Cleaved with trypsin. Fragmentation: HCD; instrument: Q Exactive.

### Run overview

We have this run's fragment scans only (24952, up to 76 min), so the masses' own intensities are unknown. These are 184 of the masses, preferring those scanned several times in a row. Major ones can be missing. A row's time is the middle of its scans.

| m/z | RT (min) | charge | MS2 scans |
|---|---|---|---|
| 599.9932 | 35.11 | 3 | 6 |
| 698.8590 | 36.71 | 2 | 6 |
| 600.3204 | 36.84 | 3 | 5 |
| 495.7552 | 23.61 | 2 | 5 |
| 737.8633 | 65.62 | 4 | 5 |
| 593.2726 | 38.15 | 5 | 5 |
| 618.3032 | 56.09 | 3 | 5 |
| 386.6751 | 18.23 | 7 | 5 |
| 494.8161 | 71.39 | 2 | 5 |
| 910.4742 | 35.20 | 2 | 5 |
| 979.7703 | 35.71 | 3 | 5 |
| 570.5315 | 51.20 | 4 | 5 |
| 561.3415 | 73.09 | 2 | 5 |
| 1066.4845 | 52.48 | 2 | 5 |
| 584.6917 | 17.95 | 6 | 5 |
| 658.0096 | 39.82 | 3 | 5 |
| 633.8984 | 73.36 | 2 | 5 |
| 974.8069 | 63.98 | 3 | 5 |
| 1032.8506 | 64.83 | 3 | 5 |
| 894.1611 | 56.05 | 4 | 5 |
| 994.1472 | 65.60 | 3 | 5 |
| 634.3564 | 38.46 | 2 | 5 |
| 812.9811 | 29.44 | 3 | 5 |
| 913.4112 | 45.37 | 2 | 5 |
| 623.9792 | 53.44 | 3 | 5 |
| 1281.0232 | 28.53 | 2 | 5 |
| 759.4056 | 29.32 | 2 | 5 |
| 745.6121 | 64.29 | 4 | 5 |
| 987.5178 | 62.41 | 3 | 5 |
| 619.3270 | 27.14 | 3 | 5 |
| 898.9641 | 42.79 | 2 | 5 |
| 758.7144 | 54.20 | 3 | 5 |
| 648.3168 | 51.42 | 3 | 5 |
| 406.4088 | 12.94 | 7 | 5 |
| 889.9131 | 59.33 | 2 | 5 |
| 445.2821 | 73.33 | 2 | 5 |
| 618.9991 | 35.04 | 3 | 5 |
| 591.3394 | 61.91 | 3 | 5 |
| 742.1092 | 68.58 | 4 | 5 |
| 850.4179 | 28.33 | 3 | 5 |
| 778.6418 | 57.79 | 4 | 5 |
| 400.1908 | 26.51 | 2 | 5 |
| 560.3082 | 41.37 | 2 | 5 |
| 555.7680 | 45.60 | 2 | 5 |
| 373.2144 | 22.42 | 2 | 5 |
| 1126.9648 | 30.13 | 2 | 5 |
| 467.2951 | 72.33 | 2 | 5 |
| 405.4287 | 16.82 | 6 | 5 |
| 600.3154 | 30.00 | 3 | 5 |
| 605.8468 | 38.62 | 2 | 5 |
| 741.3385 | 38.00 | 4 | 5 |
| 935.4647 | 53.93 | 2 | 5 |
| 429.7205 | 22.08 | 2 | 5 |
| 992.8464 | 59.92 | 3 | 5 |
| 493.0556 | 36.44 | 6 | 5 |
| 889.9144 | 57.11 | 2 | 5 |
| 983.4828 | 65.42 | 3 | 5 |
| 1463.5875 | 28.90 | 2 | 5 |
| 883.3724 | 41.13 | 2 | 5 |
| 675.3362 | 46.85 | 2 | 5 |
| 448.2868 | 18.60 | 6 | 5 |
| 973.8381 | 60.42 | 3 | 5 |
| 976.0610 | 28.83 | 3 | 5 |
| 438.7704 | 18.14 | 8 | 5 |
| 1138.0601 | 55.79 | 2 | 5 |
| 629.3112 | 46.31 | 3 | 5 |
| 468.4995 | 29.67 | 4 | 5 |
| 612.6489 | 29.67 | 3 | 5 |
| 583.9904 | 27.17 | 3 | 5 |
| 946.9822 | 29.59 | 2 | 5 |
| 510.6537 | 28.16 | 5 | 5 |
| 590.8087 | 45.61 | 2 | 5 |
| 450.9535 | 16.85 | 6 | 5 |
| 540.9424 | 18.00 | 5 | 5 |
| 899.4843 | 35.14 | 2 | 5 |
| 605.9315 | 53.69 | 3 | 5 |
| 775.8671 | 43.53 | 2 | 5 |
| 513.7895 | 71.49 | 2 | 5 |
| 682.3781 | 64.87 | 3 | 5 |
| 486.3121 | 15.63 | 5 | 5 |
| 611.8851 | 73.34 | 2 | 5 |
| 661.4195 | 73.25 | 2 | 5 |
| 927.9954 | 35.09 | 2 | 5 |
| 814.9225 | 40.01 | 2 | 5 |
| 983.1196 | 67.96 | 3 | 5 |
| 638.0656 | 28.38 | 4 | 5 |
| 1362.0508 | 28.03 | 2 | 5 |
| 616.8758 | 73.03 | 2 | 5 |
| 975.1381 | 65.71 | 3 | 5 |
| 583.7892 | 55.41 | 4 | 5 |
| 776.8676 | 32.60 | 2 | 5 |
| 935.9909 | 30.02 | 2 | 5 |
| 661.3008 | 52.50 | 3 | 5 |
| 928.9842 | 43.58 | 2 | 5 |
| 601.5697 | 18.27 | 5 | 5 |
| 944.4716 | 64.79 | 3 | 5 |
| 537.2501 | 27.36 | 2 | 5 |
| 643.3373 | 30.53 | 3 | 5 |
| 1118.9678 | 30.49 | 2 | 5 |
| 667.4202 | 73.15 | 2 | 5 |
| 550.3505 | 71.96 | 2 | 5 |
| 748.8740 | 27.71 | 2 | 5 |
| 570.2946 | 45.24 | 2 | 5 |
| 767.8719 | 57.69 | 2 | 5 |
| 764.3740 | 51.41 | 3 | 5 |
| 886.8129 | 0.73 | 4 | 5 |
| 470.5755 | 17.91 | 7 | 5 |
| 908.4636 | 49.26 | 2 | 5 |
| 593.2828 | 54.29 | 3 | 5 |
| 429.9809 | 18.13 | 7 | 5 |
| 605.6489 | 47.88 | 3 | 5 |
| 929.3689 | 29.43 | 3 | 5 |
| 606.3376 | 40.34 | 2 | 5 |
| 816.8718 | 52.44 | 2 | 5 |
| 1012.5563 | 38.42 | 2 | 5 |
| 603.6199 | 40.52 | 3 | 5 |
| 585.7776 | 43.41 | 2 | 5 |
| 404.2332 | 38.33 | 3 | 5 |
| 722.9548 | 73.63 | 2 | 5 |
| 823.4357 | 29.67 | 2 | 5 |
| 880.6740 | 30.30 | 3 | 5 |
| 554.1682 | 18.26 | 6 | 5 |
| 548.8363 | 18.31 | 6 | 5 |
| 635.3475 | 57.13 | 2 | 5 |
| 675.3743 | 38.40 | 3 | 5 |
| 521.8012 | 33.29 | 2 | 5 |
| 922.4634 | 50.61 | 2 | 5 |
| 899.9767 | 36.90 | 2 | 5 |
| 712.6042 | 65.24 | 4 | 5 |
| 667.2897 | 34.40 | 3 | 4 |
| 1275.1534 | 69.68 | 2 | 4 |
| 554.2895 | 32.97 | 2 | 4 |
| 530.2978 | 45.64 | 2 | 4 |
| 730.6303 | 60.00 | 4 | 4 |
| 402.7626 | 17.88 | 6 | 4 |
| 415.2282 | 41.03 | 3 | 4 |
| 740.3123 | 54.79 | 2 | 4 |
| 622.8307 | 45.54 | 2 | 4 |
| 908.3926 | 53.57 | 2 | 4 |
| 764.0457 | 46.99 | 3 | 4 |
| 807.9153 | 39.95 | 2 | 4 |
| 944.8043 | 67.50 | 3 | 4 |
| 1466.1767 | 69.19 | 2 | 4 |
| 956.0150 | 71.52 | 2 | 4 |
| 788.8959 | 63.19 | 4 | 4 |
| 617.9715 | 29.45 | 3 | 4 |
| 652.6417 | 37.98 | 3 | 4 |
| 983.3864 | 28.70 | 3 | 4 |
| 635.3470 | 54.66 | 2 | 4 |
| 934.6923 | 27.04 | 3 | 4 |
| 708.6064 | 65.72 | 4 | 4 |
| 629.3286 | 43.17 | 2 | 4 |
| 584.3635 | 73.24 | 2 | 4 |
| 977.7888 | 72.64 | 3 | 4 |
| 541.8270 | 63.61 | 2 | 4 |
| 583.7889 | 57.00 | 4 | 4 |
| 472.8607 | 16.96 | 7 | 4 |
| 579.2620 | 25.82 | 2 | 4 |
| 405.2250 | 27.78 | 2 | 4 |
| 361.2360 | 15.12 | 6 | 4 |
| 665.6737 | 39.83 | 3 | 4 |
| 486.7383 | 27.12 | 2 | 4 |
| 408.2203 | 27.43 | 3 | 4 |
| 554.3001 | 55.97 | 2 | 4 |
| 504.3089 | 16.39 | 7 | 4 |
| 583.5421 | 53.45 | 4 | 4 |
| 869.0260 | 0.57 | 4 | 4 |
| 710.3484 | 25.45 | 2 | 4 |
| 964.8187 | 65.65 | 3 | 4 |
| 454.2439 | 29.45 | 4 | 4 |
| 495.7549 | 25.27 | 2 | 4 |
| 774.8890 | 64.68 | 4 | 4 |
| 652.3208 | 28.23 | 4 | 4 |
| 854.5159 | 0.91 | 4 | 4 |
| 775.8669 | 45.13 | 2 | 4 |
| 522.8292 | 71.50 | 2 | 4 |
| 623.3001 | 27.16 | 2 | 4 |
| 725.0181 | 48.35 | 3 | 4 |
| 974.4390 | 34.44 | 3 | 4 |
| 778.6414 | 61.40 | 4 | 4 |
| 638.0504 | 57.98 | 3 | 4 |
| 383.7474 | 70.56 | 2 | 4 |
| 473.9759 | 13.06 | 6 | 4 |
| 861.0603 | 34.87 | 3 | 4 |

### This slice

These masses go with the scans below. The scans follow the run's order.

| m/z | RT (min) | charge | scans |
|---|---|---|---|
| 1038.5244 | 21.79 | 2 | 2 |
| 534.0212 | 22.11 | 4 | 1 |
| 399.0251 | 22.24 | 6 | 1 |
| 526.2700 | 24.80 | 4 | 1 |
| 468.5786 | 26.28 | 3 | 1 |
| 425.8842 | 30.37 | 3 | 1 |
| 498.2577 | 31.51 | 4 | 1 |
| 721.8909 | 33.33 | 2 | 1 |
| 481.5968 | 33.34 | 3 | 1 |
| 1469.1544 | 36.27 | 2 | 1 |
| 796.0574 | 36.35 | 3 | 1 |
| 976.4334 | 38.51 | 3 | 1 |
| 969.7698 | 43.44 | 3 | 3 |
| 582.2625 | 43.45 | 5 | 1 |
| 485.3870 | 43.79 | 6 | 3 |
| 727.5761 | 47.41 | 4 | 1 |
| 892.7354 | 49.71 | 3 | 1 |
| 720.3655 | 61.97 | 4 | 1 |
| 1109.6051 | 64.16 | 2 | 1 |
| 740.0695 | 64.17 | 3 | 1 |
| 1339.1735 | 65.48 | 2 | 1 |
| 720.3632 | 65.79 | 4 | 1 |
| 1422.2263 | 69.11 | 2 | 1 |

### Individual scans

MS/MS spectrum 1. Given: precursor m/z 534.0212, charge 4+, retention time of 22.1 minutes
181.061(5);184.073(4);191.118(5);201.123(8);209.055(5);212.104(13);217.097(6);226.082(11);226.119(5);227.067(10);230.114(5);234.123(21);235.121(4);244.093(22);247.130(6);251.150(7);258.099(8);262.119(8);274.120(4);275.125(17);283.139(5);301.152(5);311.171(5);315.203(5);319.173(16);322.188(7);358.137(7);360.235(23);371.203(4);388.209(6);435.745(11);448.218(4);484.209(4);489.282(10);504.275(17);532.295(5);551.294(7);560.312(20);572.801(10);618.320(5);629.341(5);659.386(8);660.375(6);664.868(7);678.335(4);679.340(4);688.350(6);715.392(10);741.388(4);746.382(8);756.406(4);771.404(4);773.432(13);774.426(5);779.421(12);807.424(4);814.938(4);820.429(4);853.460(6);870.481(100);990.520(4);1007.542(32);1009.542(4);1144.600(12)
Proposed peptide: DQNFAGATAIHHPNVAEK(cam)R
Chance of being right: 0.70
Ions assigned: 870.481 -> y7, 1007.542 -> y8, 360.235 -> y2, 244.093 -> b2, 234.123 -> internal-NF-CO, 560.312 -> y4, 504.275 -> y8(2+), 275.125 -> internal-HH, 212.104 -> internal-PN, 773.432 -> y6, 1144.600 -> y9, 779.421 -> y14(2+), 435.745 -> y7(2+), 226.082 -> b2-H2O, 715.392 -> y12(2+), 489.282 -> y3, 227.067 -> b2-NH3, 572.801 -> y9(2+), 262.119 -> internal-NF, 659.386 -> y5, 251.150 -> internal-IH, 664.868 -> y11(2+), 358.137 -> b3, 322.188 -> internal-AIH, 853.460 -> y7-NH3, 247.130 -> internal-HH-CO, 388.209 -> internal-IHH, 629.341 -> y10(2+), 301.152 -> internal-AGAT, 311.171 -> internal-PNV, 230.114 -> internal-GAT, 756.406 -> y6-NH3, 814.938 -> y15(2+), 235.121 -> internal-HP, 990.520 -> y8-NH3

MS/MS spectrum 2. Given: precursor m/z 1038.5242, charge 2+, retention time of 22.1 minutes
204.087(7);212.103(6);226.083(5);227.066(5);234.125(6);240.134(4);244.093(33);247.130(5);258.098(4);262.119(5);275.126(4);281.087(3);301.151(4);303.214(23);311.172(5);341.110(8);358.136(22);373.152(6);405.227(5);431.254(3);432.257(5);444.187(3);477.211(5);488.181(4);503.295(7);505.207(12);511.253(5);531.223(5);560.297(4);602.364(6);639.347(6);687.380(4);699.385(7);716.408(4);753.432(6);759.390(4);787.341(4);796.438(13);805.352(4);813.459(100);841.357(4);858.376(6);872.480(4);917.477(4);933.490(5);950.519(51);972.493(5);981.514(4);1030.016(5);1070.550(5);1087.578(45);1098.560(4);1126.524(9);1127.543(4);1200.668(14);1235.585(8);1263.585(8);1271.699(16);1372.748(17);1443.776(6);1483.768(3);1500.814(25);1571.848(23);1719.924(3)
Proposed peptide: DQNFAGATAIHHPNVAEKR
Chance of being right: 0.99
Ions assigned: 813.459 -> y7, 950.519 -> y8, 1087.578 -> y9, 244.093 -> b2, 1500.814 -> y14, 1571.848 -> y15, 303.214 -> y2, 358.136 -> b3, 1372.748 -> y12, 1271.699 -> y11, 1200.668 -> y10, 796.438 -> y7-NH3, 505.207 -> b4, 1126.524 -> b11, 1263.585 -> b12, 341.110 -> b3-NH3, 699.385 -> y6-NH3, 503.295 -> y4, 858.376 -> b9-H2O, 234.125 -> internal-NF-CO, 602.364 -> y5, 212.103 -> internal-PN, 1443.776 -> y13, 639.347 -> internal-PNVAEK, 226.083 -> b2-H2O, 1070.550 -> y9-NH3, 227.066 -> b2-NH3, 972.493 -> y18-NH3(2+), 511.253 -> internal-PNVAE, 933.490 -> y8-NH3, 477.211 -> a4, 262.119 -> internal-NF, 432.257 -> y3, 1030.016 -> precursor-NH3(2+), 311.172 -> internal-PNV, 247.130 -> internal-HH-CO, 275.126 -> internal-HH, 787.341 -> b8-H2O, 716.408 -> y6, 301.151 -> internal-AGAT, 488.181 -> b4-NH3, 805.352 -> b8, 1483.768 -> y14-NH3

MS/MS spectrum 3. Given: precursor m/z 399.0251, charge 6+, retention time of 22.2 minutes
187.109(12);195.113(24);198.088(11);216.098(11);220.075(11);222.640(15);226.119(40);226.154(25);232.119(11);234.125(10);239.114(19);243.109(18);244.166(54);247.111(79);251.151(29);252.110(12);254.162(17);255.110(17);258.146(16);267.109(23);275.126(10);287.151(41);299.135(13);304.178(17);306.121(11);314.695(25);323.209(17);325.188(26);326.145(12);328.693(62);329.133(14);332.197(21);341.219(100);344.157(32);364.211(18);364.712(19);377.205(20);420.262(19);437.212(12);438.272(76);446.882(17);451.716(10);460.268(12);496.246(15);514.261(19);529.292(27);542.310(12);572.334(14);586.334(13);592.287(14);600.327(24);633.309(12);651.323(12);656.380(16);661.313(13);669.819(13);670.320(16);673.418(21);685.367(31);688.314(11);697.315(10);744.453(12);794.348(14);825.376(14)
Proposed peptide: AGNTFTC(cam)SVLHEGLHNHHTEK
Chance of being right: 0.90
Ions assigned: 344.157 -> b4, 377.205 -> y3, 514.261 -> y4, 243.109 -> b3, 446.882 -> y11(3+), 670.320 -> y11(2+) M+1, 258.146 -> y2-H2O, 592.287 -> y10-H2O(2+), 669.819 -> y11(2+), 326.145 -> b4-H2O, 633.309 -> y5-H2O, 651.323 -> y5, 451.716 -> y7(2+)

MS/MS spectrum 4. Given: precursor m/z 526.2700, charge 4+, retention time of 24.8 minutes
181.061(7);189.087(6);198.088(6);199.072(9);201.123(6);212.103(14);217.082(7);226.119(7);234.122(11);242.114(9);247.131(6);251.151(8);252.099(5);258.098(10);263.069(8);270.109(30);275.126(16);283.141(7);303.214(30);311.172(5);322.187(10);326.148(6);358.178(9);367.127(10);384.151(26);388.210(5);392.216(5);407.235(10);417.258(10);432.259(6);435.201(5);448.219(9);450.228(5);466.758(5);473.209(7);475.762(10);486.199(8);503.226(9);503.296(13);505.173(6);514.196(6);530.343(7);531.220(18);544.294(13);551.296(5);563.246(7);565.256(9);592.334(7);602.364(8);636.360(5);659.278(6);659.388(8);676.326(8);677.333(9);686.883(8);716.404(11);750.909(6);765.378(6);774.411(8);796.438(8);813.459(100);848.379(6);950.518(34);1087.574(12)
Relative to scan 2, the neutral mass is about 26.02 Da heavier. Recurring here: that scan's y2, y3, y4, y5, y6, y7, y8 and y9. Moved by the same mass: that scan's b2 to 270.109, b3 to 384.151, b4 to 531.220.
Proposed peptide: (+26)-DQNFAGATAIHHPNVAEKR
Chance of being right: 0.80
Ions assigned: 813.459 -> y7, 950.518 -> y8, 303.214 -> y2, 270.109 -> b2, 384.151 -> b3, 531.220 -> b4, 275.126 -> internal-HH, 212.103 -> internal-PN, 503.296 -> y4, 544.294 -> y9(2+), 1087.574 -> y9, 716.404 -> y6, 407.235 -> y7(2+), 322.187 -> internal-AIH, 367.127 -> b3-NH3, 475.762 -> y8(2+), 503.226 -> a4, 242.114 -> a2, 602.364 -> y5, 796.438 -> y7-NH3, 251.151 -> internal-IH, 686.883 -> y12(2+), 247.131 -> internal-HH-CO, 750.909 -> y14(2+), 514.196 -> b4-NH3, 432.259 -> y3, 659.278 -> b6, 636.360 -> y11(2+), 311.172 -> internal-PNV, 252.099 -> b2-H2O, 388.210 -> internal-IHH, 466.758 -> y8-H2O(2+)

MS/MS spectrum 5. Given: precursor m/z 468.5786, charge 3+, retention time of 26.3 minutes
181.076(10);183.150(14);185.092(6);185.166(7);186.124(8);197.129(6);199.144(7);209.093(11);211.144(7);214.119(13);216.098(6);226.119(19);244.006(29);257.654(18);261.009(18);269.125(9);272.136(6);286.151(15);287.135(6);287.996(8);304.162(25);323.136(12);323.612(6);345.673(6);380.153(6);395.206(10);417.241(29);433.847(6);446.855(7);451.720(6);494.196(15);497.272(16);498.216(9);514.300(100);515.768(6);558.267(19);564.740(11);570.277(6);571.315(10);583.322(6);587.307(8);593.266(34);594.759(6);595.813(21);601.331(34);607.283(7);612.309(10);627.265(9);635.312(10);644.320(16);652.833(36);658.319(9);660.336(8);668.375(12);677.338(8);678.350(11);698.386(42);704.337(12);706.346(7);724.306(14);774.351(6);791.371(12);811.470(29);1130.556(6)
Proposed peptide: VNNKDLPSPIER + a sodium ion in place of a proton (+21.982 Da) (site open)
Chance of being right: 0.90
Ions assigned: 514.300 -> y4, 698.386 -> y6, 652.833 -> y11(2+), 601.331 -> y5, 593.266 -> b5, 811.470 -> y7, 304.162 -> y2, 595.813 -> y10(2+), 257.654 -> y4(2+), 644.320 -> y11-NH3(2+), 497.272 -> y4-NH3, 286.151 -> y2-H2O, 494.196 -> internal-NNKD(na), 183.150 -> internal-LP-CO, 214.119 -> b2, 186.124 -> a2, 211.144 -> internal-LP, 706.346 -> b6, 583.322 -> y5-H2O, 287.135 -> y2-NH3, 380.153 -> internal-NKD(na), 185.092 -> internal-PS

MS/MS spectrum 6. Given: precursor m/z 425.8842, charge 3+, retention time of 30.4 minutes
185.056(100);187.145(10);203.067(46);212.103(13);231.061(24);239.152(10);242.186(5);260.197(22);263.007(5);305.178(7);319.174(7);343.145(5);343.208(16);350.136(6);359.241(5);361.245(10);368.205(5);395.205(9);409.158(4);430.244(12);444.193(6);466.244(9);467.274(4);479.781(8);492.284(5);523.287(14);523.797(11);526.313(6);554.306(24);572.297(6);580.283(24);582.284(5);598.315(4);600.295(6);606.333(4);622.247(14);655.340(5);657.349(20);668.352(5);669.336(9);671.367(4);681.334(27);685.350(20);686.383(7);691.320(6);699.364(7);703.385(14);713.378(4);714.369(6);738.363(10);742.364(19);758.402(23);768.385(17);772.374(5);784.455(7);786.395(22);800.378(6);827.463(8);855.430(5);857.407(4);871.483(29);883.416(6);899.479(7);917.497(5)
Proposed peptide: DDSVRPNMTLK
Chance of being right: 0.99
Ions assigned: 203.067 -> a2, 231.061 -> b2, 260.197 -> y2, 343.208 -> internal-SVR, 703.385 -> y6, 523.287 -> y9(2+), 430.244 -> y7(2+), 361.245 -> y3, 479.781 -> y8(2+), 444.193 -> internal-PNMT, 572.297 -> y10-NH3(2+), 368.205 -> internal-RPN, 343.145 -> internal-PNM, 492.284 -> y4, 242.186 -> y2-H2O, 606.333 -> y5, 467.274 -> internal-VRPN

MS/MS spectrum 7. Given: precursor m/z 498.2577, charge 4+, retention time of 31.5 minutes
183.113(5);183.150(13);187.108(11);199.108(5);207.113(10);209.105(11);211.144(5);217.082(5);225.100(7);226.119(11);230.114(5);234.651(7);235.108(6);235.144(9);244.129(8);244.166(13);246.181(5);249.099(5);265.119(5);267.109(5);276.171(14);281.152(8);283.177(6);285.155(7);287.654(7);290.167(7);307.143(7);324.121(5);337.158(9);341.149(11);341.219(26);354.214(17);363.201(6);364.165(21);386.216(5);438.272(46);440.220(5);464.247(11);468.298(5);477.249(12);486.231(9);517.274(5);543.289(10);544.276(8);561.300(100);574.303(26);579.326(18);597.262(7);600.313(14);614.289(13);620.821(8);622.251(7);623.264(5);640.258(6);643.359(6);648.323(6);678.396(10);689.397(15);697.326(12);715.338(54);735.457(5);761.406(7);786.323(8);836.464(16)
Proposed peptide: TQRVDDPQDVFKPTTSR
Chance of being right: 0.99
Ions assigned: 561.300 -> y5, 715.338 -> b6, 836.464 -> y7, 689.397 -> y6, 600.313 -> b5, 697.326 -> b6-H2O, 341.149 -> internal-DPQ, 464.247 -> y4, 543.289 -> y5-H2O, 486.231 -> internal-RVDD, 281.152 -> y5(2+), 544.276 -> y5-NH3, 363.201 -> y3, 517.274 -> y9-NH3(2+), 386.216 -> b3, 230.114 -> b2

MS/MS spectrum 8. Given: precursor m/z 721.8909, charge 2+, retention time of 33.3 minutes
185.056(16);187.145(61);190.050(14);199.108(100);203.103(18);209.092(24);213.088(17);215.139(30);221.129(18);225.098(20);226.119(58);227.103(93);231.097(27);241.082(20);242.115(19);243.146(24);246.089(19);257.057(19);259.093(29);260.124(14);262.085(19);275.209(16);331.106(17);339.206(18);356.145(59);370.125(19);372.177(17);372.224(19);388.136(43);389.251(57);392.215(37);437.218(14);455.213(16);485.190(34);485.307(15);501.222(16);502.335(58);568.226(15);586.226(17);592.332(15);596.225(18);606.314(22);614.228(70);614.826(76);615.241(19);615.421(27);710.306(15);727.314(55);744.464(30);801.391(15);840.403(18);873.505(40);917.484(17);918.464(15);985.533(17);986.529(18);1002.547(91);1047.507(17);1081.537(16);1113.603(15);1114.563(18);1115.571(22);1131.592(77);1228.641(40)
Proposed peptide: LTPEEEEILNKK
Chance of being right: 0.99
Ions assigned: 1002.547 -> y8, 1131.592 -> y9, 614.826 -> y10(2+), 614.228 -> internal-PEEEE, 187.145 -> a2, 356.145 -> internal-PEE, 502.335 -> y4, 389.251 -> y3, 727.314 -> internal-PEEEEI, 388.136 -> internal-EEE, 873.505 -> y7, 1228.641 -> y10, 485.190 -> internal-PEEE, 744.464 -> y6, 215.139 -> b2, 615.421 -> y5, 1115.571 -> y9-NH3 M+1, 606.314 -> y10-NH3(2+), 370.125 -> internal-EEE-H2O, 372.224 -> y3-NH3, 1114.563 -> y9-NH3, 372.177 -> internal-EEI, 275.209 -> y2, 501.222 -> internal-EEEI, 485.307 -> y4-NH3

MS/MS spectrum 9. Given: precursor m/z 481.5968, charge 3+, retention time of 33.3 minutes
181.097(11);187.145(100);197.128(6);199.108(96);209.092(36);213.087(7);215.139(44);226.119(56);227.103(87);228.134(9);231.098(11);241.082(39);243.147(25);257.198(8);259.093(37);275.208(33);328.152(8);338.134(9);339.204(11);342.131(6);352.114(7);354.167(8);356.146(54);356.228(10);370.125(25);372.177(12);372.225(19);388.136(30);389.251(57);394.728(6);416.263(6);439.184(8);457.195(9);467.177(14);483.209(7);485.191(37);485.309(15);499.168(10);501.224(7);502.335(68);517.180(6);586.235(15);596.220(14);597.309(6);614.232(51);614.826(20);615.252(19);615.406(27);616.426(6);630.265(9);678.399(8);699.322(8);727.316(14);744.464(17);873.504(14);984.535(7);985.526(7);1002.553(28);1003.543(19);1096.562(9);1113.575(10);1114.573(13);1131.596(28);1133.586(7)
The same neutral mass as scan 8, in a different charge state and at about the same time. The peaks in common include scan 8's y2, y3, y4, y6, y7, y8, y9 and y10(2+).
Proposed peptide: LTPEEEEILNKK
Chance of being right: 0.99
Ions assigned: 187.145 -> a2, 502.335 -> y4, 389.251 -> y3, 356.146 -> internal-PEE, 614.232 -> internal-PEEEE, 215.139 -> b2, 485.191 -> internal-PEEE, 275.208 -> y2, 388.136 -> internal-EEE, 1002.553 -> y8, 1131.596 -> y9, 370.125 -> internal-EEE-H2O, 614.826 -> y10(2+), 372.225 -> y3-NH3, 744.464 -> y6, 485.309 -> y4-NH3, 873.504 -> y7, 727.316 -> internal-PEEEEI, 1114.573 -> y9-NH3, 372.177 -> internal-EEI, 356.228 -> internal-LNK, 1113.575 -> y9-H2O, 457.195 -> internal-TPEE, 338.134 -> internal-PEE-H2O, 699.322 -> b6, 328.152 -> internal-TPE, 257.198 -> y2-H2O, 354.167 -> internal-EEI-H2O, 984.535 -> y8-H2O, 985.526 -> y8-NH3, 501.224 -> internal-EEEI, 517.180 -> internal-EEEE, 197.128 -> b2-H2O

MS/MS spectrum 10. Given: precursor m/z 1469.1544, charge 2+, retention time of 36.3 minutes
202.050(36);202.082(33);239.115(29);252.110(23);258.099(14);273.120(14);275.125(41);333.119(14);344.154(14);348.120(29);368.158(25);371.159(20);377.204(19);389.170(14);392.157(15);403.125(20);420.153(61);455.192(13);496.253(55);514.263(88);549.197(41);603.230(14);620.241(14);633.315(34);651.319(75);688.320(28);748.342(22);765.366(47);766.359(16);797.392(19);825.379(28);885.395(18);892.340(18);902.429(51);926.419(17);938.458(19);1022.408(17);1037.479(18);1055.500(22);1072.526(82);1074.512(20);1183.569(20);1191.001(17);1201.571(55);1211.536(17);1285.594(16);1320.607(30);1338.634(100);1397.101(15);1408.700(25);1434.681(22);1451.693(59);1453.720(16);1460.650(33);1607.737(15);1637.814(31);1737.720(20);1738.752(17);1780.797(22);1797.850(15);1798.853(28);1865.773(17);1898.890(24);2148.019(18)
Relative to scan 3, this peptide measures about 548.19 Da heavier. Recurring here: that scan's y3, y4 and y5. Shifted by that mass: that scan's b4 to 892.340 (b8 here).
Proposed peptide: SNW(diox)EAGNTFTC(cam)SVLHEGLHNHHTEK
Chance of being right: 0.90
Ions assigned: 1338.634 -> y11, 514.263 -> y4, 1072.526 -> y9, 651.319 -> y5, 420.153 -> b3, 1451.693 -> y12, 1201.571 -> y10, 496.253 -> y4-H2O, 902.429 -> y7, 765.366 -> y6, 549.197 -> b4, 275.125 -> internal-HH, 633.315 -> y5-H2O, 202.082 -> b2, 1460.650 -> precursor-NH3(2+), 1637.814 -> y14, 1320.607 -> y11-H2O, 348.120 -> internal-W(diox)E, 239.115 -> internal-HT, 1798.853 -> y15 M+1, 368.158 -> internal-HTE, 1898.890 -> y16, 252.110 -> internal-HN, 1434.681 -> y12-NH3, 1780.797 -> y15-NH3, 1055.500 -> y9-NH3, 748.342 -> y6-NH3, 403.125 -> b3-NH3, 1183.569 -> y10-H2O, 377.204 -> y3, 892.340 -> b8, 885.395 -> y7-NH3, 1865.773 -> b16, 1797.850 -> y15, 392.157 -> a3, 333.119 -> internal-NW(diox), 273.120 -> internal-GNT, 344.154 -> internal-AGNT, 389.170 -> internal-HNH, 620.241 -> b5

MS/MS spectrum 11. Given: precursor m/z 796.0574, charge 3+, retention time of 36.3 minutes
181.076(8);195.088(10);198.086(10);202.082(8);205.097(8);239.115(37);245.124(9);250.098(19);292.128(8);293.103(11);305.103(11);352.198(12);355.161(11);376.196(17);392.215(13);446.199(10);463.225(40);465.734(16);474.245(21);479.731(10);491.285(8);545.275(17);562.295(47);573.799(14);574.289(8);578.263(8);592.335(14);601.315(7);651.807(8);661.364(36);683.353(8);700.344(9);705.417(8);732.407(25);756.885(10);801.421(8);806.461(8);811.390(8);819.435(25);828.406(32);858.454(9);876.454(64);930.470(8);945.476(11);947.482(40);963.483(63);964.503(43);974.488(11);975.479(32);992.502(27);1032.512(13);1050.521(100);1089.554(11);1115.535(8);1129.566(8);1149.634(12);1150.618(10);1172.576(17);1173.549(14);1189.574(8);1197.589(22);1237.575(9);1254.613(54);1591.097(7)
Proposed peptide: no confident match

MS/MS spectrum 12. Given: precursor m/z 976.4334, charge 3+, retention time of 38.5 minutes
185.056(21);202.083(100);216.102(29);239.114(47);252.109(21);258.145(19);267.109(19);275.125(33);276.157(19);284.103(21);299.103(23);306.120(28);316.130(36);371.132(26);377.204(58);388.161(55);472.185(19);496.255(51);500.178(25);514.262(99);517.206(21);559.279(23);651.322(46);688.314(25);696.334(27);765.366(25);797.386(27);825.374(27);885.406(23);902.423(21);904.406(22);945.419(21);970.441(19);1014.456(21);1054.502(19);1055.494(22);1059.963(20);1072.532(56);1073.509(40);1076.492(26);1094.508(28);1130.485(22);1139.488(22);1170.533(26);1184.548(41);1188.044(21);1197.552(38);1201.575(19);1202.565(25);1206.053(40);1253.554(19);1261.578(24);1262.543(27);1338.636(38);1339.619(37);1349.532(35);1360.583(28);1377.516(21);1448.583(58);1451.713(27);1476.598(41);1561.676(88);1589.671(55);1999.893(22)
Proposed peptide: unassigned

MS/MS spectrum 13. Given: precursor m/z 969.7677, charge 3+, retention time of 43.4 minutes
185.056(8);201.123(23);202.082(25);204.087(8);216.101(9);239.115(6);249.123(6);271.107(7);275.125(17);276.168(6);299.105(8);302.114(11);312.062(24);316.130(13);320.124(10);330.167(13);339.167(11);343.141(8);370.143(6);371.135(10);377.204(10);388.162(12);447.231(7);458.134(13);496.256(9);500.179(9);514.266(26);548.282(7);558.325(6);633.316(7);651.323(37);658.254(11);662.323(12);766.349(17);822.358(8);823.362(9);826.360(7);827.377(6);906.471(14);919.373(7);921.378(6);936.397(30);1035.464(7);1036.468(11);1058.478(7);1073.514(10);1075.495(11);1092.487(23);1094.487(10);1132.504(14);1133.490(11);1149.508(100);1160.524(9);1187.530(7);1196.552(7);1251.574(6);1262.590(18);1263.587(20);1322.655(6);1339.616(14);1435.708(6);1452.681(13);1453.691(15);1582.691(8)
Against scan 10, this peptide measures about 30.01 Da lighter. Shared peaks include that scan's b2, y3, y4 and y5.
Proposed peptide: SNWEAGN(deam)TFTC(cam)SVLHEGLHN(deam)HHTEK
Chance of being right: 0.70
Not ruled out: SNWEAGNTFTC(cam)SVLHEGLHN(deam)HHTEK isolated at M+1 [0.05]
Either deamidation, or the instrument picked a heavier isotope.
Ions assigned for the first candidate: 651.323 -> y5, 514.266 -> y4, 202.082 -> b2, 766.349 -> y6, 1339.616 -> y11, 388.162 -> b3, 377.204 -> y3, 371.135 -> b3-NH3, 1073.514 -> y9, 496.256 -> y4-H2O, 500.179 -> b4-NH3, 1160.524 -> y20(2+), 185.056 -> b2-NH3, 633.316 -> y5-H2O, 1187.530 -> y21-NH3(2+), 249.123 -> y4-NH3(2+)

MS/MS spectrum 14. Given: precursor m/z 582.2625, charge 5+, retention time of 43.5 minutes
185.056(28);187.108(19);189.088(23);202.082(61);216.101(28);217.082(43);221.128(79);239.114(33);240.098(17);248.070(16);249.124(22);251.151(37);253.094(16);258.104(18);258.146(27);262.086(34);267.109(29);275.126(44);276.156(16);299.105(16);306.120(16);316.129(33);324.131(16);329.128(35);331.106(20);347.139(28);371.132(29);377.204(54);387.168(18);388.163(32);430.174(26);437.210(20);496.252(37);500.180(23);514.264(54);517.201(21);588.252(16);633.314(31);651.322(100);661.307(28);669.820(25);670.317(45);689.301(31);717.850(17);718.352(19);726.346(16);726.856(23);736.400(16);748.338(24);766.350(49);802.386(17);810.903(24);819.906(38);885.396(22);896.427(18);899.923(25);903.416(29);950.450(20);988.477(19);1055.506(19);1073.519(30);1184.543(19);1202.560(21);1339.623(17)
Compared with scan 10, this peptide measures about 30.02 Da lighter. Recurring here: that scan's b2, y3, y4 and y5.
Proposed peptide: SNWEAGN(deam)TFTC(cam)SVLHEGLHN(deam)HHTEK
Chance of being right: 0.80
Not ruled out: SNWEAGNTFTC(cam)SVLHEGLHN(deam)HHTEK isolated at M+1 [0.10]
Either deamidation, or the instrument picked a heavier isotope.
Ions assigned for the first candidate: 651.322 -> y5, 202.082 -> b2, 514.264 -> y4, 377.204 -> y3, 766.350 -> y6, 670.317 -> y11(2+), 275.126 -> internal-HH, 217.082 -> internal-N(deam)T, 819.906 -> y14(2+), 496.252 -> y4-H2O, 251.151 -> internal-LH, 329.128 -> internal-C(cam)SV-H2O, 262.086 -> internal-TC(cam), 316.129 -> internal-WE, 239.114 -> internal-HT, 388.163 -> b3, 633.314 -> y5-H2O, 1073.519 -> y9, 267.109 -> internal-HE, 903.416 -> y7, 371.132 -> b3-NH3, 347.139 -> internal-C(cam)SV, 661.307 -> y11-H2O(2+), 185.056 -> b2-NH3, 258.146 -> y2-H2O, 430.174 -> internal-NWE, 899.923 -> y15(2+), 810.903 -> y14-H2O(2+), 748.338 -> y6-H2O, 189.088 -> internal-N(deam)T-CO, 726.856 -> y12(2+), 500.180 -> b4-NH3, 249.124 -> y4-NH3(2+), 885.396 -> y7-H2O, 1202.560 -> y10, 517.201 -> b4, 950.450 -> y16(2+), 187.108 -> internal-SV, 1055.506 -> y9-H2O, 718.352 -> y12-H2O(2+) M+1, 1184.543 -> y10-H2O, 387.168 -> internal-WEA, 717.850 -> y12-H2O(2+), 1339.623 -> y11, 306.120 -> internal-HEG-H2O, 276.156 -> y2, 253.094 -> internal-HN(deam), 324.131 -> internal-HEG, 248.070 -> internal-C(cam)S

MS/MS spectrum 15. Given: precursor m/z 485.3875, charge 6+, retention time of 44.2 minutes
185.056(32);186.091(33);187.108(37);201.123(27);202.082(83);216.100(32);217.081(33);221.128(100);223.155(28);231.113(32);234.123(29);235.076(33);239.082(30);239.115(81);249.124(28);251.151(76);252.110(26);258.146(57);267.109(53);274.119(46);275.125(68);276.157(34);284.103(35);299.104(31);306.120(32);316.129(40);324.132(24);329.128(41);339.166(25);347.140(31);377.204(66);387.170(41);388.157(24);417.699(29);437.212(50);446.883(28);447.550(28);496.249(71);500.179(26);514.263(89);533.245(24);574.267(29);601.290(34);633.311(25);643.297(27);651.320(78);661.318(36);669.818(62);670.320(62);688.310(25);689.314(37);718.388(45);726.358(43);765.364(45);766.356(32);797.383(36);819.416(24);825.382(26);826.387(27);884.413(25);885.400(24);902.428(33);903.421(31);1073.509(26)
Proposed peptide: SNWEAGN(deam)TFTC(cam)SVLHEGLHNHHTEK isolated at M+1
Chance of being right: 0.70
Ions assigned: 514.263 -> y4, 202.082 -> b2, 651.320 -> y5, 496.249 -> y4-H2O, 377.204 -> y3, 670.320 -> y11(2+) M+1, 669.818 -> y11(2+), 258.146 -> y2-H2O, 437.212 -> internal-LHEG, 765.364 -> y6, 726.358 -> y12(2+), 387.170 -> internal-WEA, 329.128 -> internal-C(cam)SV-H2O, 797.383 -> y21(3+), 661.318 -> y11-NH3(2+), 276.157 -> y2, 601.290 -> y10(2+), 902.428 -> y7, 306.120 -> internal-HEG-H2O, 185.056 -> b2-NH3, 347.140 -> internal-C(cam)SV, 446.883 -> y11(3+), 249.124 -> y4-NH3(2+), 500.179 -> b4-NH3, 633.311 -> y5-H2O, 884.413 -> y7-H2O, 388.157 -> b3, 324.132 -> internal-HEG, 885.400 -> y7-NH3, 819.416 -> y14(2+)

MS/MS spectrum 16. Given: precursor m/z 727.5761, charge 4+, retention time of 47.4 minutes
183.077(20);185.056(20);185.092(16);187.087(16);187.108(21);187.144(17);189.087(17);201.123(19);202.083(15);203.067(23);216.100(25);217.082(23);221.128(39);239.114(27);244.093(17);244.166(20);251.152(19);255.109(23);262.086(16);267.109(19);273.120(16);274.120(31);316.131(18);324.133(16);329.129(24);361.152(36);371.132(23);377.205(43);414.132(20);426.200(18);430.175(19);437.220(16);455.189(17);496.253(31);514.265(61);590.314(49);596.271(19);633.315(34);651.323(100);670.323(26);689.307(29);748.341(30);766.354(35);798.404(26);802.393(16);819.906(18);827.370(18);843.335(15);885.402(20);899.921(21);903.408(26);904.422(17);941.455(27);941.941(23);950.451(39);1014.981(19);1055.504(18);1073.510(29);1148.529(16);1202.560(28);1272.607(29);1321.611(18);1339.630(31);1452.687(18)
Proposed peptide: SNWEAGN(deam)TFTC(cam)SVLHEGLHN(deam)HHTEK
Chance of being right: 0.45
Not ruled out: SN(deam)WEAGNTFTC(cam)SVLHEGLHN(deam)HHTEK [0.40]
These differ only in where the modification sits.
Ions assigned for the first candidate: 651.323 -> y5, 514.265 -> y4, 377.205 -> y3, 950.451 -> y16(2+), 766.354 -> y6, 633.315 -> y5-H2O, 496.253 -> y4-H2O, 1339.630 -> y11, 748.341 -> y6-H2O, 1073.510 -> y9, 1202.560 -> y10, 239.114 -> internal-HT, 941.455 -> y16-H2O(2+), 903.408 -> y7, 670.323 -> y11(2+), 941.941 -> y16-NH3(2+), 371.132 -> b3-NH3, 217.082 -> internal-N(deam)T, 187.108 -> internal-SV, 899.921 -> y15(2+), 885.402 -> y7-H2O, 185.056 -> b2-NH3, 251.152 -> internal-LH, 430.175 -> internal-NWE, 1014.981 -> y17-H2O(2+), 267.109 -> internal-HE, 1321.611 -> y11-H2O, 819.906 -> y14(2+), 1452.687 -> y12, 316.131 -> internal-WE, 1055.504 -> y9-H2O, 244.093 -> internal-AGN(deam), 189.087 -> internal-N(deam)T-CO, 324.133 -> internal-HEG, 262.086 -> internal-TC(cam), 202.083 -> b2, 843.335 -> b8-H2O

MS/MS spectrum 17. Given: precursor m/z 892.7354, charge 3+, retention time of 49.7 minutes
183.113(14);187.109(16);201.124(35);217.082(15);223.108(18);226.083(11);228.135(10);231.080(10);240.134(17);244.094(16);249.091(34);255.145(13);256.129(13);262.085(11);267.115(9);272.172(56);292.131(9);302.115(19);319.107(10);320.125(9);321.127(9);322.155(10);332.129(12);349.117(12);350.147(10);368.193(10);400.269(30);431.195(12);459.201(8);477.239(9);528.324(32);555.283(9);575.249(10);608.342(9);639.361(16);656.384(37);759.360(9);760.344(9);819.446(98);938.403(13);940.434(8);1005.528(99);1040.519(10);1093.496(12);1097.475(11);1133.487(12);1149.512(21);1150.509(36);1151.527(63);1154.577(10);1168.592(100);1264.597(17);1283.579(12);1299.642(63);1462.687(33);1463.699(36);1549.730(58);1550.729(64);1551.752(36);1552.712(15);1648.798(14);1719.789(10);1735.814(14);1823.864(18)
Proposed peptide: VTM(ox)TC(cam)SASSSVSYMYWYQQKPR
Chance of being right: 0.99
Ions assigned: 1168.592 -> y8, 1005.528 -> y7, 819.446 -> y6, 1550.729 -> y11 M+1, 1299.642 -> y9, 1549.730 -> y11, 272.172 -> y2, 656.384 -> y5, 1463.699 -> y10 M+1, 1150.509 -> b12-CH4SO, 201.124 -> b2, 249.091 -> internal-TM(ox), 1462.687 -> y10, 528.324 -> y4, 400.269 -> y3, 639.361 -> y5-NH3, 187.109 -> internal-SV, 1648.798 -> y12, 183.113 -> b2-H2O, 1735.814 -> y13, 255.145 -> y2-NH3, 431.195 -> b4-H2O, 349.117 -> internal-TC(cam)S, 262.085 -> internal-TC(cam), 231.080 -> internal-TM(ox)-H2O, 319.107 -> internal-C(cam)SA, 292.131 -> internal-YQ

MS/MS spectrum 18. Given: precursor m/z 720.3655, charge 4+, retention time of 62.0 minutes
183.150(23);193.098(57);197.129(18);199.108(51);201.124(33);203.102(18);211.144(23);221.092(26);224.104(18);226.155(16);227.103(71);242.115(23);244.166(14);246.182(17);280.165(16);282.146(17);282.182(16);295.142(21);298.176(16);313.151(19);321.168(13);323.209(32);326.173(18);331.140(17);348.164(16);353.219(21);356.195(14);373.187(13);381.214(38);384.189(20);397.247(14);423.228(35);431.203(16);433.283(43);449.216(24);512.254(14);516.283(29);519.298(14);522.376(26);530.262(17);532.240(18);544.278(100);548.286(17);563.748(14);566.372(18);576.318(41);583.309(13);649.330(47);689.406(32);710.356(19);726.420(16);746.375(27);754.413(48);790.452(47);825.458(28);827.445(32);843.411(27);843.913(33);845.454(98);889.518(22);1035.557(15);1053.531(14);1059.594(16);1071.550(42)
Proposed peptide: TTPPSVYPLAPGSAAQTN(deam)SM(ox)VTLGC(cam)LVK isolated at M+1
Chance of being right: 0.65
Not ruled out: TTPPSVYPLAPGSAAQ(deam)TNSM(ox)VTLGC(cam)LVK isolated at M+1 [0.20]
Ions assigned for the first candidate: 790.452 -> y7, 576.318 -> y5, 689.406 -> y6, 746.375 -> b7, 889.518 -> y8, 203.102 -> b2, 246.182 -> y2, 282.146 -> b3-H2O, 1059.594 -> y10-CH4SO, 519.298 -> y4, 583.309 -> b6

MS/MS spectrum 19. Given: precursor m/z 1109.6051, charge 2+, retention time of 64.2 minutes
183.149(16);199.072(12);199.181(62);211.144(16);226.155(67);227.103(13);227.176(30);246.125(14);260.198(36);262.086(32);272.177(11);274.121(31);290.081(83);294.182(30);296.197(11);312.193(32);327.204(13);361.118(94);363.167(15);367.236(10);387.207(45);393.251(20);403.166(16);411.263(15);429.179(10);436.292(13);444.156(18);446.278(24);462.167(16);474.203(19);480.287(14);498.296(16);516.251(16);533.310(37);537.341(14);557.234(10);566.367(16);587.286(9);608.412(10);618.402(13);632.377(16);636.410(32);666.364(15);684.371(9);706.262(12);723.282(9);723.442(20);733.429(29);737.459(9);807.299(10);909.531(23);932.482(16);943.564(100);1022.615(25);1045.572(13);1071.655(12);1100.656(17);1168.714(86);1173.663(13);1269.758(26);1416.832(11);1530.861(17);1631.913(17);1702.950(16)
Proposed peptide: LIC(cam)EATNFTPKPITVSWLK
Chance of being right: 0.99
Ions assigned: 943.564 -> y8, 361.118 -> internal-C(cam)EA, 1168.714 -> y10, 199.181 -> a2, 387.207 -> b3, 533.310 -> y4, 260.198 -> y2, 312.193 -> internal-PIT, 636.410 -> internal-PKPITV, 227.176 -> b2, 294.182 -> internal-PIT-H2O, 733.429 -> y6, 1269.758 -> y11, 446.278 -> y3, 474.203 -> internal-IC(cam)EA, 1530.861 -> y13, 1631.913 -> y14, 516.251 -> b4, 403.166 -> internal-IC(cam)E, 498.296 -> internal-PITVS, 462.167 -> internal-C(cam)EAT, 632.377 -> y5, 1702.950 -> y15, 363.167 -> internal-TNF, 411.263 -> internal-PITV, 537.341 -> internal-PKPIT, 327.204 -> internal-TPK, 436.292 -> internal-PKPI, 1071.655 -> y9, 1416.832 -> y12, 684.371 -> internal-PITVSW, 587.286 -> b5

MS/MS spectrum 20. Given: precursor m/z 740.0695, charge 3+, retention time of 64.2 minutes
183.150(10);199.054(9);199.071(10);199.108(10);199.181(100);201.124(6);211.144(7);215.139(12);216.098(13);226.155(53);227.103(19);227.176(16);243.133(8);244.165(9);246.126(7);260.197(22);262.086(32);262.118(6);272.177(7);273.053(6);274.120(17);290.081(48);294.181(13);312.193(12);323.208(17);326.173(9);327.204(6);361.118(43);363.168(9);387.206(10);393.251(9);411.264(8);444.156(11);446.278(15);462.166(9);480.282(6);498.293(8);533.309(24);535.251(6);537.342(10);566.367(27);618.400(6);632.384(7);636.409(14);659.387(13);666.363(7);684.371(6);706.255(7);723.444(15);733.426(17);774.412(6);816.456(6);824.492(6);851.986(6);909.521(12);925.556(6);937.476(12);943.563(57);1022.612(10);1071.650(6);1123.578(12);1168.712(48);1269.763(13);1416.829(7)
Same neutral mass as scan 19, in a different charge state and at about the same time. Recurring here: that scan's y4, y5, y6, y8, y9, y10, y11 and y12.
Proposed peptide: LIC(cam)EATNFTPKPITVSWLK
Chance of being right: 0.99
Ions assigned: 199.181 -> a2, 943.563 -> y8, 1168.712 -> y10, 361.118 -> internal-C(cam)EA, 533.309 -> y4, 260.197 -> y2, 733.426 -> y6, 323.208 -> internal-PKP, 227.176 -> b2, 446.278 -> y3, 636.409 -> internal-PKPITV, 1269.763 -> y11, 294.181 -> internal-PIT-H2O, 312.193 -> internal-PIT, 537.342 -> internal-PKPIT, 387.206 -> b3, 363.168 -> internal-TNF, 462.166 -> internal-C(cam)EAT, 498.293 -> internal-PITVS, 411.264 -> internal-PITV, 632.384 -> y5, 1416.829 -> y12, 816.456 -> y14(2+), 851.986 -> y15(2+), 684.371 -> internal-PITVSW, 327.204 -> internal-TPK, 925.556 -> y8-H2O, 1071.650 -> y9

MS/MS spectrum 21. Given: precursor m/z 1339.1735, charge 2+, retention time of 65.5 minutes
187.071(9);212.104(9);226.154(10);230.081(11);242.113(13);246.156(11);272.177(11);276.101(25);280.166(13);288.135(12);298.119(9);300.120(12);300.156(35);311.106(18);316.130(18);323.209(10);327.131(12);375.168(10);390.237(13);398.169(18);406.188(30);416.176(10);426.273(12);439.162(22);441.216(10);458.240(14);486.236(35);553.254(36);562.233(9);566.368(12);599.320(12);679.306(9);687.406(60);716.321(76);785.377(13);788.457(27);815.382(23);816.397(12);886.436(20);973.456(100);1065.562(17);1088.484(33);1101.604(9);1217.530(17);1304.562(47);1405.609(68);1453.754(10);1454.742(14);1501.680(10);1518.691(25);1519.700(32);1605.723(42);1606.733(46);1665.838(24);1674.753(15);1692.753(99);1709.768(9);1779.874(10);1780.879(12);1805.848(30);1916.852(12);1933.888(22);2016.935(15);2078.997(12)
Proposed peptide: GLEWIGEINPDSSTINYTPSLKDK
Chance of being right: 0.90
Ions assigned: 687.406 -> y6, 300.156 -> b3, 486.236 -> b4, 788.457 -> y7, 1665.838 -> y15, 1065.562 -> y9, 458.240 -> a4, 390.237 -> y3, 785.377 -> b7, 1780.879 -> y16 M+1, 599.320 -> b5, 1779.874 -> y16, 1453.754 -> y13

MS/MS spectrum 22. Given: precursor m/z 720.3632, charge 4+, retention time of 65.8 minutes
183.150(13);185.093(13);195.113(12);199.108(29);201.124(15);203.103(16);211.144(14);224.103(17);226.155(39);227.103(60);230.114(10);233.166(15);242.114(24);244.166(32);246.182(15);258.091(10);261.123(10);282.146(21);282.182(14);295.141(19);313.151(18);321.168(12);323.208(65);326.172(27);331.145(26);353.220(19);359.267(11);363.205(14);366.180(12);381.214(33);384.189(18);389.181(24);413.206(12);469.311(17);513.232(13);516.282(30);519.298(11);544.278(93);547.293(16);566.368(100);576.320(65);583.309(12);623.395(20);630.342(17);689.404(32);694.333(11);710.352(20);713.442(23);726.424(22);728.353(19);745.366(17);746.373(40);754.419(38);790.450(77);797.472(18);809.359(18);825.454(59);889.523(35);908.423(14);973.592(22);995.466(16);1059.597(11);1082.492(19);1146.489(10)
Proposed peptide: TTPPSVYPLAPGSAAQ(deam)TN(deam)SM(ox)VTLGC(cam)LVK
Chance of being right: 0.40
Not ruled out: TTPPSVYPLAPGSAAQTN(deam)SM(ox)VTLGC(cam)LVK isolated at M+1 [0.20]; TTPPSVYPLAP(ox)GSAAQ(deam)TN(deam)SMVTLGC(cam)LVK [0.15]; TTPPSVYPLAPGSAAQ(deam)TNSM(ox)VTLGC(cam)LVK isolated at M+1 [0.05]
Ions assigned for the first candidate: 544.278 -> internal-PPSVY, 790.450 -> y7, 576.320 -> y5, 746.373 -> b7, 889.523 -> y8, 381.214 -> internal-PPSV, 689.404 -> y6, 331.145 -> internal-LGC(cam), 242.114 -> internal-PGS, 282.146 -> b3-H2O, 384.189 -> internal-PGSAA, 313.151 -> internal-APGS, 224.103 -> internal-PGS-H2O, 203.103 -> b2, 246.182 -> y2, 282.182 -> internal-PLA, 513.232 -> internal-PGSAAQ(deam), 185.093 -> b2-H2O, 583.309 -> b6, 519.298 -> y4, 1059.597 -> y10-CH4SO, 359.267 -> y3, 230.114 -> internal-SAA

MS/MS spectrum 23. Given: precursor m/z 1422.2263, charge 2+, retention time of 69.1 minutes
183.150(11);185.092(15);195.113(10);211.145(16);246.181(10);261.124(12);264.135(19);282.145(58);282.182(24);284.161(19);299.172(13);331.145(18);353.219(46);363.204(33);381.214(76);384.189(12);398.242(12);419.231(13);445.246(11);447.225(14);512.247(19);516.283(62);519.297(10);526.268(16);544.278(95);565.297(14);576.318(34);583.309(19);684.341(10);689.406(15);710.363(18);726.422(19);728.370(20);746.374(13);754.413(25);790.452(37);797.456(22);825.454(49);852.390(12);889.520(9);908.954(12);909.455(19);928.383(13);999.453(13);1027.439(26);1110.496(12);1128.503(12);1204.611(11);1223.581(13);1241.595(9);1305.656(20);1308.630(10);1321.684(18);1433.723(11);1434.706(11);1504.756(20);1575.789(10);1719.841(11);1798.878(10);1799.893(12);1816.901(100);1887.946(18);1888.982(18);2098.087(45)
Proposed peptide: TTPPSVYPLAPGSAAQTN(-nh3)SMVTLGC(cam)LVK
Chance of being right: 0.70
Ions assigned: 1816.901 -> y18, 544.278 -> internal-PPSVY, 381.214 -> internal-PPSV, 282.145 -> b3-H2O, 2098.087 -> y21, 790.452 -> y7, 576.318 -> y5, 282.182 -> internal-PLA, 728.370 -> b7-H2O, 1305.656 -> y12, 1504.756 -> y14, 909.455 -> y18(2+) M+1, 512.247 -> internal-PGSAAQ, 284.161 -> internal-PSV, 583.309 -> b6, 331.145 -> internal-LGC(cam), 1887.946 -> y19, 1321.684 -> b14-H2O, 185.092 -> b2-H2O, 689.406 -> y6, 565.297 -> b6-H2O, 447.225 -> internal-PSVY, 746.374 -> b7, 908.954 -> y18(2+), 384.189 -> internal-PGSAA, 1799.893 -> y18-NH3, 1719.841 -> y17, 1433.723 -> y13, 1204.611 -> y11, 445.246 -> internal-YPLA, 519.297 -> y4, 1798.878 -> y18-H2O, 246.181 -> y2, 1575.789 -> y15, 889.520 -> y8

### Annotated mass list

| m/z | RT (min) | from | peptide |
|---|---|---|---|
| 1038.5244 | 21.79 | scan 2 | DQNFAGATAIHHPNVAEKR |
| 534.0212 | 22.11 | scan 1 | DQNFAGATAIHHPNVAEK(cam)R (uncertain) |
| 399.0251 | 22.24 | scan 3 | AGNTFTC(cam)SVLHEGLHNHHTEK |
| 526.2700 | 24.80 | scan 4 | (+26)-DQNFAGATAIHHPNVAEKR (uncertain) |
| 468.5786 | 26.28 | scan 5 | VNNKDLPSPIER plus a sodium ion in place of a proton (+21.982 Da), site not determined |
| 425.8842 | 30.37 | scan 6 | DDSVRPNMTLK |
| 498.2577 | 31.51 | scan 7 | TQRVDDPQDVFKPTTSR |
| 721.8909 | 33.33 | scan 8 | LTPEEEEILNKK |
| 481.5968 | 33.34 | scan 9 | LTPEEEEILNKK |
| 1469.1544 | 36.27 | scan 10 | SNW(diox)EAGNTFTC(cam)SVLHEGLHNHHTEK |
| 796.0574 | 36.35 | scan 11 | no label |
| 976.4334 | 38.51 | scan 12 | no label |
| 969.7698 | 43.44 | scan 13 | SNWEAGN(deam)TFTC(cam)SVLHEGLHN(deam)HHTEK (uncertain) |
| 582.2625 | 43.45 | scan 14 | SNWEAGN(deam)TFTC(cam)SVLHEGLHN(deam)HHTEK (uncertain) |
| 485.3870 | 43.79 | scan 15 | SNWEAGN(deam)TFTC(cam)SVLHEGLHNHHTEK isolated at M+1 (uncertain) |
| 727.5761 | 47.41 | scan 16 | SNWEAGN(deam)TFTC(cam)SVLHEGLHN(deam)HHTEK (site uncertain) |
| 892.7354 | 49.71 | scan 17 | VTM(ox)TC(cam)SASSSVSYMYWYQQKPR |
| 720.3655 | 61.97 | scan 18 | TTPPSVYPLAPGSAAQTN(deam)SM(ox)VTLGC(cam)LVK isolated at M+1 (uncertain) |
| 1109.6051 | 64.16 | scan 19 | LIC(cam)EATNFTPKPITVSWLK |
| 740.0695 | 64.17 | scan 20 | LIC(cam)EATNFTPKPITVSWLK |
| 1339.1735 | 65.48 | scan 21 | GLEWIGEINPDSSTINYTPSLKDK |
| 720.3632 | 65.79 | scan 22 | TTPPSVYPLAPGSAAQ(deam)TN(deam)SM(ox)VTLGC(cam)LVK (only a guess) |
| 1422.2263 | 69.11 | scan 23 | TTPPSVYPLAPGSAAQTN(-nh3)SMVTLGC(cam)LVK (uncertain) |